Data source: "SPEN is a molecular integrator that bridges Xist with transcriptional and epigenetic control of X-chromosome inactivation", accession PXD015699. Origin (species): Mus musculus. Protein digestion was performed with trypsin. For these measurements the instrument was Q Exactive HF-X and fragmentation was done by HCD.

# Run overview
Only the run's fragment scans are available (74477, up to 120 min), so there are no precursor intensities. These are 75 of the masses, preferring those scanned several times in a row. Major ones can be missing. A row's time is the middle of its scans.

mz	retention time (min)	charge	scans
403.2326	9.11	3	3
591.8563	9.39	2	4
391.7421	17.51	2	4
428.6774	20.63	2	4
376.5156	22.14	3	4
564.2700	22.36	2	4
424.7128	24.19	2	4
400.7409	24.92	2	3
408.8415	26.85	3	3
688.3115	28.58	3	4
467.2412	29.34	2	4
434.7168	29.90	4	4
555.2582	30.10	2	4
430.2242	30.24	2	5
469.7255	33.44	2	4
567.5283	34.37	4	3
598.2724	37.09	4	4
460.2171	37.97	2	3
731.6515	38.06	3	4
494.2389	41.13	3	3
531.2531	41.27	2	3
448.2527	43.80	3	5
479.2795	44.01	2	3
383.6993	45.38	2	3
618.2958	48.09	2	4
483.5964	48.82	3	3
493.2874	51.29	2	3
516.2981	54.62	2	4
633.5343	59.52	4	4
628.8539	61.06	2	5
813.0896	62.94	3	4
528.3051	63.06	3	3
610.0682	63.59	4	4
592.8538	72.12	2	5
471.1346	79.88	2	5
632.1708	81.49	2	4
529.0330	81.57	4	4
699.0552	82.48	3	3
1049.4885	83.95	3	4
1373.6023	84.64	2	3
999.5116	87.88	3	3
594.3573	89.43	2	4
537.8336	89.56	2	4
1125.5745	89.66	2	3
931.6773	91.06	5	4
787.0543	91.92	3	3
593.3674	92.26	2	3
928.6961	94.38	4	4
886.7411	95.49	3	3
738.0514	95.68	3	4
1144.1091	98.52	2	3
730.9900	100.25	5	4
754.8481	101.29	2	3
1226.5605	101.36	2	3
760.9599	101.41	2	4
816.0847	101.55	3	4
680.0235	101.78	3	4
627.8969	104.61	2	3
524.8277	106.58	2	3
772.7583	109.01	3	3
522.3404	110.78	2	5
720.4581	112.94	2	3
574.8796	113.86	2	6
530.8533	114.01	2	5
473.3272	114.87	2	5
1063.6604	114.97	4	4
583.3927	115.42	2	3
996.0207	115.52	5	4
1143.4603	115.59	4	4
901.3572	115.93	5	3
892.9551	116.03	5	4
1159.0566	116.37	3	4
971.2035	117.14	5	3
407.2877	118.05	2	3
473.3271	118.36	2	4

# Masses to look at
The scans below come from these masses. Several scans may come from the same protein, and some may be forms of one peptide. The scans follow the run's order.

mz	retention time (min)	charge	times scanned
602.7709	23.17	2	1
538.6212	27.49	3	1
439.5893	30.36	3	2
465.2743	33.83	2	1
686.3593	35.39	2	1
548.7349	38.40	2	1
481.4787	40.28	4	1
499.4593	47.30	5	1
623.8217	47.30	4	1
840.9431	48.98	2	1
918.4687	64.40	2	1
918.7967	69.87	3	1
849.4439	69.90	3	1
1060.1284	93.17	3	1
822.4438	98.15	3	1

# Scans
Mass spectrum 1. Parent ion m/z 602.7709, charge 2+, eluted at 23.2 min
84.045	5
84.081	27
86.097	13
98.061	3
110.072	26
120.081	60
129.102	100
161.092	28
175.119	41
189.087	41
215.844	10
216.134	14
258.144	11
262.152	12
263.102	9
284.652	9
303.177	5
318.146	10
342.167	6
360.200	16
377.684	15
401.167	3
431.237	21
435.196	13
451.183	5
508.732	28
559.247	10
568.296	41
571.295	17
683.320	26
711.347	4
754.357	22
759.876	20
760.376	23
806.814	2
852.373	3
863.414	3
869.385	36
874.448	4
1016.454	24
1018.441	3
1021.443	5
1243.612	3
Candidate: STFDADHAGQR
Reliability: almost certain, 99%
Source protein: YLP motif-containing protein 1 (Ylpm1, D3YWX2)
Marked peaks:
mz,ion
84.045,imm Q-NH3
110.072,imm H
120.081,imm F
161.092,a2
175.119,y1
189.087,b2
263.102,internal-FD
284.652,y5++
303.177,y2
318.146,b3-H2O
342.167,y6++
360.200,y3
377.684,y7++
431.237,y4
435.196,y8++
451.183,b4
508.732,y9++
559.247,y10++
568.296,y5
683.320,y6
754.357,y7
869.385,y8
1016.454,y9

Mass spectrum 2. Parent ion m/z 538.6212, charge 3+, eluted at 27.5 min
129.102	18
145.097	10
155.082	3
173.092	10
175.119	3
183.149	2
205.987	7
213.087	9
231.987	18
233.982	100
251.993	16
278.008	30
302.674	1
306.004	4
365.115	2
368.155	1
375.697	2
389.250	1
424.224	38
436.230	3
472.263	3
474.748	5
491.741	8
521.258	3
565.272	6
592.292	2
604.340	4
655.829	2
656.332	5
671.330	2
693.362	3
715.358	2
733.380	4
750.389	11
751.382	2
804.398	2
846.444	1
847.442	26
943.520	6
Candidate: TAIQQEPLESGAKNK
Reliability: highly likely, 90%
Source protein: YLP motif-containing protein 1 (Ylpm1, D3YWX2)
Marked peaks:
mz,ion
129.102,y1-H2O
145.097,a2
155.082,b2-H2O
173.092,b2
302.674,y6++
389.250,y3
472.263,y9++
604.340,y6
656.332,y12-NH3++
671.330,b6
733.380,y7
943.520,y9

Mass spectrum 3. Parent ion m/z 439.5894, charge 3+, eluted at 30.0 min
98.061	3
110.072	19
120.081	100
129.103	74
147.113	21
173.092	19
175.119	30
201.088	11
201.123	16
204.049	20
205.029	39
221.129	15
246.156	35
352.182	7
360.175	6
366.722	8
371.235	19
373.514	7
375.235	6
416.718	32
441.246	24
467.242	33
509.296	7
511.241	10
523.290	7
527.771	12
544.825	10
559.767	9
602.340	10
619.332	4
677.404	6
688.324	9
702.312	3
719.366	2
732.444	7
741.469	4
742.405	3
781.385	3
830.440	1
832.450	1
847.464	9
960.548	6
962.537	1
Candidate: LDKLDGLRTGTK
Reliability: highly likely, 90%
Source protein: YLP motif-containing protein 1 (Ylpm1, D3YWX2)
Marked peaks:
mz,ion
129.103,y1-H2O
147.113,y1
201.123,a2
366.722,y7++
544.825,y10++
602.340,y11++
732.444,y7
830.440,y8-NH3
847.464,y8
960.548,y9

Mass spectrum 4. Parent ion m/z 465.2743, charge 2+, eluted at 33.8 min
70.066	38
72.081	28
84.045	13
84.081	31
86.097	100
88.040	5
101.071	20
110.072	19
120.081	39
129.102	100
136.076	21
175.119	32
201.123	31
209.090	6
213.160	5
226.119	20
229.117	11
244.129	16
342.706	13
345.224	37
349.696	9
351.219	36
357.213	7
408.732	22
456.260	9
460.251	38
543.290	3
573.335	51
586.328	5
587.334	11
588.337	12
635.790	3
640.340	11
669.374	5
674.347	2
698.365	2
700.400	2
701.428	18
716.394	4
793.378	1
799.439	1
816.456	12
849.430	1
Against scan 3, the neutral mass is about 387.21 Da lighter. Shifted by that mass, divided by the ion's charge: scan 3's y7 to 345.224 (y3 here), y8 to 460.251 (y4 here), y9 to 573.335 (y5 here), y10++ to 351.219 (y6++ here), y11++ to 408.732 (y7++ here).
Candidate: LDKLDGLR
Reliability: almost certain, 99%
Source protein: YLP motif-containing protein 1 (Ylpm1, D3YWX2)
Marked peaks:
mz,ion
84.081,imm K-NH3
86.097,imm L/I
88.040,imm D
175.119,y1
201.123,a2
229.117,b2
244.129,internal-DK
342.706,y6-NH3++
345.224,y3
351.219,y6++
357.213,b3
408.732,y7++
460.251,y4
573.335,y5
701.428,y6
816.456,y7

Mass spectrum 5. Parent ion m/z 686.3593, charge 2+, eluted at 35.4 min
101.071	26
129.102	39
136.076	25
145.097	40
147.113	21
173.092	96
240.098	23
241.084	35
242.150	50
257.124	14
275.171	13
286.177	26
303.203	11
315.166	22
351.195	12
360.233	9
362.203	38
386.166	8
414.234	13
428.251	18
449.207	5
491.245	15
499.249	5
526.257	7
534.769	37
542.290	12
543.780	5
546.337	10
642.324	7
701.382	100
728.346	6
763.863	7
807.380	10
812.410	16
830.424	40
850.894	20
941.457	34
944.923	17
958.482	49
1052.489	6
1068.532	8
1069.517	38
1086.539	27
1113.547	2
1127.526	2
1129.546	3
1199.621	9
Compared with scan 2, the neutral mass is about 242.14 Da lighter. Recurring here: scan 2's b2. Shifted by that mass, divided by the ion's charge: that scan's y3 to 147.113 (y1 here), y6 to 362.203 (y4 here), y7 to 491.245 (y5 here), y9 to 701.382 (y7 here), y9++ to 351.195 (y7++ here).
Candidate: TAIQQEPLESGAK
Reliability: almost certain, 99%
Source protein: YLP motif-containing protein 1 (Ylpm1, D3YWX2)
Marked peaks:
mz,ion
101.071,imm Q
129.102,y1-H2O
145.097,a2
147.113,y1
173.092,b2
242.150,internal-IQ
257.124,internal-QQ
275.171,y3
286.177,b3
351.195,y7++
362.203,y4
386.166,internal-QQE
414.234,b4
491.245,y5
499.249,internal-IQQE
534.769,y10-H2O++
542.290,b5
543.780,y10++
701.382,y7
812.410,y8-H2O
830.424,y8
941.457,y9-NH3
958.482,y9
1068.532,y10-H2O
1069.517,y10-NH3
1086.539,y10
1199.621,y11

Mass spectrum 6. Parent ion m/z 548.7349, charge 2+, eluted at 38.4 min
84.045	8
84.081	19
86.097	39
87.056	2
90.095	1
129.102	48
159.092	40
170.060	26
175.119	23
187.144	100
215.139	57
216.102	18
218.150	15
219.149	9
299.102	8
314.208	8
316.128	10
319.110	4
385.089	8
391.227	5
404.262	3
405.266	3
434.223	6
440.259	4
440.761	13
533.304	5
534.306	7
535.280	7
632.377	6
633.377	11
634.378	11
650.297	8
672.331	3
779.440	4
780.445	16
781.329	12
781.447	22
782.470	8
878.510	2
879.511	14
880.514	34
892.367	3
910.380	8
Candidate: WEMDTSEAK
Reliability: almost certain, 99%
Source protein: YLP motif-containing protein 1 (Ylpm1, D3YWX2)
Marked peaks:
mz,ion
84.045,imm E-H2O
84.081,imm K-NH3
129.102,y1-H2O
159.092,imm W
218.150,y2
316.128,b2
434.223,y4
650.297,y6
781.329,y7
892.367,y8-H2O
910.380,y8

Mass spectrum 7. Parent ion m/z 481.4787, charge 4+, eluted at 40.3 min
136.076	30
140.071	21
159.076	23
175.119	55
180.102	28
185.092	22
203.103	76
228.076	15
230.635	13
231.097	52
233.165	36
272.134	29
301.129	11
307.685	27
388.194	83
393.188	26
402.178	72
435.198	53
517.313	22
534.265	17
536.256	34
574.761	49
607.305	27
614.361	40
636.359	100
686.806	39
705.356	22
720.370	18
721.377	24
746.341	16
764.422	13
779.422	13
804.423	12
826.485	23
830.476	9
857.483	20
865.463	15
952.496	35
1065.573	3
Candidate: RDYVPDRMDWERER
Reliability: almost certain, 99%
Source protein: YLP motif-containing protein 1 (Ylpm1, D3YWX2)
Marked peaks:
mz,ion
136.076,imm Y
175.119,y1
230.635,y3++
272.134,b2
388.194,y5++
393.188,y8+++
435.198,b3
534.265,b4
574.761,b9++
686.806,y10-NH3++
746.341,b6
Apparently also in the isolation window: TEFLSTQPHNLR (3+), giving b2 231.097, y5 636.359, y7 865.463, y8 952.496, y9 1065.573

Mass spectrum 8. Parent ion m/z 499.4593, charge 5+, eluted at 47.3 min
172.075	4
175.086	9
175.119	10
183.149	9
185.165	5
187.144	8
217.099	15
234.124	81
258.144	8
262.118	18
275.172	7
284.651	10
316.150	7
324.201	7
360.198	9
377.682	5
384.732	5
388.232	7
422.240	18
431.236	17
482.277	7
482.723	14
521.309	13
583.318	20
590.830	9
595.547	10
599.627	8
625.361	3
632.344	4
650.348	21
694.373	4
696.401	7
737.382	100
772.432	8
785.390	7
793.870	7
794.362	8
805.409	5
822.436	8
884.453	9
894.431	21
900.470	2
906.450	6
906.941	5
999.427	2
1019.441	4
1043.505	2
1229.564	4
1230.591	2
Candidate: ITLRPDPLPERSTFDADHAGQR selected as M+1
Reliability: highly likely, 90%
Source protein: YLP motif-containing protein 1 (Ylpm1, D3YWX2)
Marked peaks:
mz,ion
175.119,y1
187.144,a2
284.651,y5++
360.198,y3
377.682,y7++
431.236,y4
599.627,y16+++
696.401,b6
793.870,y14++
999.427,y9-NH3

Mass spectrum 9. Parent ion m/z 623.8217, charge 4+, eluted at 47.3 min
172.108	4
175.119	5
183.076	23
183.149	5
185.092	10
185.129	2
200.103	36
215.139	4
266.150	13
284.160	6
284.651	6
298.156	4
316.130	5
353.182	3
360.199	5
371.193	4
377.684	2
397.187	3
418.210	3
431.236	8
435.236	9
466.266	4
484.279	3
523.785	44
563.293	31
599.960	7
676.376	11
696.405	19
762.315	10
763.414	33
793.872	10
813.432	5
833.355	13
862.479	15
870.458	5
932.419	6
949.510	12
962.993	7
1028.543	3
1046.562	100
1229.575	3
Relative to scan 1, this peptide measures about 1287.73 Da heavier. Recurring here: scan 1's y1, y3, y4, y5++ and y7++.
Candidate: ITLRPDPLPERSTFDADHAGQR
Reliability: highly likely, 90%
Source protein: YLP motif-containing protein 1 (Ylpm1, D3YWX2)
Marked peaks:
mz,ion
175.119,y1
215.139,b2
284.651,y5++
360.199,y3
377.684,y7++
431.236,y4
696.405,b6
793.872,y14++
962.993,b17++
Apparently also in the isolation window: AQPSVSLGAPYR (2+), giving b2 200.103, y3 435.236, y5 563.293, y6 676.376, y7 763.414, y8 862.479, y9 949.510, y10 1046.562

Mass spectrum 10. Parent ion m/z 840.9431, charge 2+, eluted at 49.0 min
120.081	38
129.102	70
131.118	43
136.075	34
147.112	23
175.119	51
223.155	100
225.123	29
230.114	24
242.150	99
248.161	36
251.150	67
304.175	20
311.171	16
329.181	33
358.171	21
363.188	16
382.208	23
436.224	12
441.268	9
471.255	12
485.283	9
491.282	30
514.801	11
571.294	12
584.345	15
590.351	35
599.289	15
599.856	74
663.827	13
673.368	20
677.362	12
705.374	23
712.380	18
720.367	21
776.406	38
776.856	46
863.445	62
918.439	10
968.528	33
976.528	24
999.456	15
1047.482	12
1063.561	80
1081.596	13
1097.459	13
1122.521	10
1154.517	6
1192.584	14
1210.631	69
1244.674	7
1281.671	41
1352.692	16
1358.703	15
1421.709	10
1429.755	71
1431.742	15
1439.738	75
Candidate: IQSAAFSISADVKDTK
Reliability: almost certain, 99%
Source protein: YLP motif-containing protein 1 (Ylpm1, D3YWX2)
Marked peaks:
mz,ion
120.081,imm F
129.102,y1-H2O
147.112,y1
225.123,b2-NH3
230.114,internal-SAA
242.150,b2
248.161,y2
311.171,b3-H2O
329.181,b3
358.171,internal-QSAA
363.188,y3
382.208,b4-H2O
471.255,b5
491.282,y4
590.351,y5
705.374,y6
720.367,y14++
776.406,y7
863.445,y8
1063.561,y10
1210.631,y11
1281.671,y12
1352.692,y13
1421.709,y14-H2O
1439.738,y14

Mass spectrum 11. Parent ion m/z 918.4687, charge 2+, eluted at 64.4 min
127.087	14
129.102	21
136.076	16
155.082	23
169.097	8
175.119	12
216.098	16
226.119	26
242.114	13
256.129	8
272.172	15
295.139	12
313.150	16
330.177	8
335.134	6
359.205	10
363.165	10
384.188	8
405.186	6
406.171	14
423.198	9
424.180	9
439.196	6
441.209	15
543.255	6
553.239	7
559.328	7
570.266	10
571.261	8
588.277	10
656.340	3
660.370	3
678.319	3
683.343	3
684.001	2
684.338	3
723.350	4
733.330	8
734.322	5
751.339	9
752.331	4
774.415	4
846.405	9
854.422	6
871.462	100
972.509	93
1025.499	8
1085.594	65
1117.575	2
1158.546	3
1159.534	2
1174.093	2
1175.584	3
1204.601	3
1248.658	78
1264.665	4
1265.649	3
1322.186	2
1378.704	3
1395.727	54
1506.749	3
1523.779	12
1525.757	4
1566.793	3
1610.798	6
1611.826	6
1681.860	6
Candidate: GPASQFYITPNTSLSPR
Reliability: almost certain, 99%
Source protein: YLP motif-containing protein 1 (Ylpm1, D3YWX2)
Marked peaks:
mz,ion
127.087,a2
136.076,imm Y
155.082,b2
169.097,internal-PA
175.119,y1
216.098,internal-SQ
226.119,b3
256.129,internal-PAS
272.172,y2
295.139,b4-H2O
313.150,b4
359.205,y3
363.165,internal-SQF
384.188,internal-PASQ
423.198,b5-H2O
424.180,b5-NH3
439.196,internal-QFY
441.209,b5
570.266,b6-H2O
588.277,b6
660.370,y6
723.350,a7
733.330,b7-H2O
734.322,b7-NH3
751.339,b7
774.415,y7
846.405,b8-H2O
871.462,y8
972.509,y9
1085.594,y10
1158.546,b11-H2O
1159.534,b11-NH3
1248.658,y11
1378.704,y12-NH3
1395.727,y12
1506.749,y13-NH3
1523.779,y13
1681.860,y15

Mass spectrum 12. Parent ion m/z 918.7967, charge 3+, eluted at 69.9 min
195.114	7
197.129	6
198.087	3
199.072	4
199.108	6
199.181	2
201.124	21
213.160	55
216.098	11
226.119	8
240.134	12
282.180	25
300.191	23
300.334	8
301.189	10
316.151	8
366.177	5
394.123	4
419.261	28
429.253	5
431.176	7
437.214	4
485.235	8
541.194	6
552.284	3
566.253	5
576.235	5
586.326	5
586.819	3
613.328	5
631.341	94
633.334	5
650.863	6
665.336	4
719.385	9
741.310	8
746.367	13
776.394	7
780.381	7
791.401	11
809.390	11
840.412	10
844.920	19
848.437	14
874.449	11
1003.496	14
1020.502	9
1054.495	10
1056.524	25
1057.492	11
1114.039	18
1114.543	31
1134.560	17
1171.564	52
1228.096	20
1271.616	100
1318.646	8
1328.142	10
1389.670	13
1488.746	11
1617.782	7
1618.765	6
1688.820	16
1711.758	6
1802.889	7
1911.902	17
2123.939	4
Candidate: VLSLDDYFIAEVEKEEKDPDSGKK
Reliability: almost certain, 99%
Source protein: YLP motif-containing protein 1 (Ylpm1, D3YWX2)
Marked peaks:
mz,ion
201.124,internal-LS
213.160,b2
282.180,b3-H2O
300.191,b3
316.151,internal-SLD
394.123,internal-DDY
419.261,y4
431.176,internal-SLDD
485.235,internal-PDSGK
541.194,internal-DDYF
613.328,y6-H2O
631.341,y6
746.367,y7
809.390,y14++
844.920,y15++
874.449,y8
1003.496,y9
1056.524,y18++
1114.039,y19++
1114.543,y10-H2O
1171.564,y20++
1228.096,y21++
1271.616,y22++
1328.142,y23++
1389.670,y12
1488.746,y13
1617.782,y14
1688.820,y15

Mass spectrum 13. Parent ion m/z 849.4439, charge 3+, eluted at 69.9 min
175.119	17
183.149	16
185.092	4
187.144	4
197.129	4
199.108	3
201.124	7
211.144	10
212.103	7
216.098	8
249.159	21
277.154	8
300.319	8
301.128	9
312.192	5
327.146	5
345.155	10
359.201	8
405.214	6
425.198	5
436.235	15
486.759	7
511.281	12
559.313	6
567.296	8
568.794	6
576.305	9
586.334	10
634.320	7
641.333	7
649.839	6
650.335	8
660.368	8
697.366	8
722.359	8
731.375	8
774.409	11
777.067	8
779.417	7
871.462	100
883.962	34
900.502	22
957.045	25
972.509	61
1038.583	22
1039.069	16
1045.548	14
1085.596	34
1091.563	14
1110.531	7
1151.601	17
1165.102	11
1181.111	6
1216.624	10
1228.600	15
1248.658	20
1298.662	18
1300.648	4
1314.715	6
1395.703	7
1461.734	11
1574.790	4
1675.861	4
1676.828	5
Compared with scan 11, this peptide measures about 710.39 Da heavier. Recurring here: scan 11's y1, y3, y6, y7, y8, y9, y10 and y11. Shifted by that mass: scan 11's b5 to 1151.601 (b11 here), b6 to 1298.662 (b12 here), b7 to 1461.734 (b13 here).
Candidate: WGTIPRGPASQFYITPNTSLSPR
Reliability: almost certain, 99%
Source protein: YLP motif-containing protein 1 (Ylpm1, D3YWX2)
Marked peaks:
mz,ion
175.119,y1
183.149,internal-IP-CO
185.092,internal-SP
199.108,internal-TP
201.124,internal-SL
211.144,internal-IP
212.103,internal-PN
216.098,internal-SQ
249.159,internal-YI-CO
277.154,internal-YI
312.192,internal-TIP
327.146,b3-H2O
345.155,b3
359.201,y3
436.235,y8++
486.759,y9++
559.313,y5
567.296,b11-H2O++
576.305,b11++
649.839,b12++
650.335,b12++ iso1
660.368,y6
722.359,b13-H2O++
731.375,b13++
774.409,y7
871.462,y8
972.509,y9
1085.596,y10
1151.601,b11
1248.658,y11
1298.662,b12
1461.734,b13
1675.861,b15

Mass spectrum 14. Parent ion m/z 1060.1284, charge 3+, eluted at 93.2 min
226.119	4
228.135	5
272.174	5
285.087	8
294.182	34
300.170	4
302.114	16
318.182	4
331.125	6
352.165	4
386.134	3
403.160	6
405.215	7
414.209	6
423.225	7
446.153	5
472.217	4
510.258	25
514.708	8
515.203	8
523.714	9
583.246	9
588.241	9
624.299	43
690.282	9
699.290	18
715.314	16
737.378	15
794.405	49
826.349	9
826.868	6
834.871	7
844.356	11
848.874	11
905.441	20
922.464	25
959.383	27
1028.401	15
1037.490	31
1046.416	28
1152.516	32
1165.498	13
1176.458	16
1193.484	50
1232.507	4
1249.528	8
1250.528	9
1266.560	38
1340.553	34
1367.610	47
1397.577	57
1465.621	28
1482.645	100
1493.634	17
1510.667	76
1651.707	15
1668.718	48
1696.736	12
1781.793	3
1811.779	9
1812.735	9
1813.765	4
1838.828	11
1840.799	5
Candidate: QERWDEDSFFGLWDTNDDQGLNSEFK
Reliability: almost certain, 99%
Source protein: YLP motif-containing protein 1 (Ylpm1, D3YWX2)
Marked peaks:
mz,ion
228.135,internal-LN
272.174,internal-LW-CO
294.182,y2
300.170,internal-LW
302.114,internal-WD
318.182,internal-FGL
331.125,internal-DTN
352.165,internal-FFG
403.160,internal-WDT
405.215,y3-H2O
414.209,b3
423.225,y3
446.153,internal-DTND
472.217,internal-GLWD
510.258,y4
514.708,b8-H2O++
515.203,b8-NH3++
523.714,b8++
588.241,b9-H2O++
624.299,y5
690.282,b11-H2O++
699.290,b11++
715.314,b5
737.378,y6
794.405,y7
826.349,b6-H2O
834.871,y14++
844.356,b6
848.874,b13++
905.441,y8-NH3
922.464,y8
959.383,b7
1028.401,b8-H2O
1037.490,y9
1046.416,b8
1152.516,y10
1165.498,a9
1176.458,b9-NH3
1193.484,b9
1249.528,y11-NH3
1250.528,y11-NH3 iso1
1266.560,y11
1340.553,b10
1367.610,y12
1397.577,b11
1465.621,y13-NH3
1482.645,y13
1493.634,b12-NH3
1510.667,b12
1651.707,y14-NH3
1668.718,y14
1696.736,b13
1781.793,y15
1811.779,b14
1838.828,y16

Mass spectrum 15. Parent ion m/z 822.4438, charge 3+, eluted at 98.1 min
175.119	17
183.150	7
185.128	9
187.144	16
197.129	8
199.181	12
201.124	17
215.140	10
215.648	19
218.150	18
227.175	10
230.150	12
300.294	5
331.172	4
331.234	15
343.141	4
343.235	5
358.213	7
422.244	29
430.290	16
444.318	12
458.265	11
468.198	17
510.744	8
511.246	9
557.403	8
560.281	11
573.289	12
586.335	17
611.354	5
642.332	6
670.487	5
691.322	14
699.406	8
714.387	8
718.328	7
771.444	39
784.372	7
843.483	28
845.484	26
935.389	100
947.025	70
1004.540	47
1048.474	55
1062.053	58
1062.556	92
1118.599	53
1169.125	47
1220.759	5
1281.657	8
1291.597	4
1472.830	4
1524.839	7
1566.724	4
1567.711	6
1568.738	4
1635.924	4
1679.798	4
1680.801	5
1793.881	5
Candidate: KTLDDGFFPFIILDAINDRVR
Reliability: almost certain, 99%
Source protein: YLP motif-containing protein 1 (Ylpm1, D3YWX2)
Marked peaks:
mz,ion
175.119,y1
185.128,internal-AI
187.144,internal-TL-CO
197.129,internal-TL-H2O
199.181,internal-II-CO
215.140,internal-TL
215.648,y3++
227.175,internal-II
230.150,b2
343.235,b3
358.213,internal-PFI
422.244,y7++
430.290,y3
458.265,b4
573.289,b5
642.332,y5-NH3
699.406,internal-PFIILD
771.444,y13++
843.483,y7
947.025,y16++
1004.540,y17++
1062.053,y18++
1062.556,y18++ iso1
1118.599,y19++
1169.125,y20++
1281.657,b11
Apparently also in the isolation window: SSRQTMEDLISSWQYDHLTATYLLLLAK (4+), giving y2 218.150, b3 331.172, y3 331.234, y4 444.318, y5 557.403, b5 560.281, y6 670.487, b6 691.322, b8 935.389, b9 1048.474

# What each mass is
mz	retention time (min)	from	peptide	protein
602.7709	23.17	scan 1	STFDADHAGQR	Ylpm1
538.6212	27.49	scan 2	TAIQQEPLESGAKNK	Ylpm1
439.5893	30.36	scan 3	LDKLDGLRTGTK	Ylpm1
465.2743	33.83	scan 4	LDKLDGLR	Ylpm1
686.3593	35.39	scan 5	TAIQQEPLESGAK	Ylpm1
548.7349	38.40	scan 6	WEMDTSEAK	Ylpm1
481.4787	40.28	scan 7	RDYVPDRMDWERER	Ylpm1
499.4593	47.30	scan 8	ITLRPDPLPERSTFDADHAGQR selected as M+1	Ylpm1
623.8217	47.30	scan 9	ITLRPDPLPERSTFDADHAGQR	Ylpm1
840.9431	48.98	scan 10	IQSAAFSISADVKDTK	Ylpm1
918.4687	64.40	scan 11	GPASQFYITPNTSLSPR	Ylpm1
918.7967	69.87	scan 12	VLSLDDYFIAEVEKEEKDPDSGKK	Ylpm1
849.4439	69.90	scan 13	WGTIPRGPASQFYITPNTSLSPR	Ylpm1
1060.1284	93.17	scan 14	QERWDEDSFFGLWDTNDDQGLNSEFK	Ylpm1
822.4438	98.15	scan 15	KTLDDGFFPFIILDAINDRVR	Ylpm1

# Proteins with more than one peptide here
- Scans 1, 2, 3, 4, 5, 6, 7, 8, 9, 10, 11, 12, 13, 14 and 15: 14 peptides of YLP motif-containing protein 1 (Ylpm1, D3YWX2). These scans cover residues 256-270, 804-826, 878-893, 1382-1395, 1566-1591, 1657-1678, 1861-1884, 1912-1932 and 2038-2058 of its 2139 residues.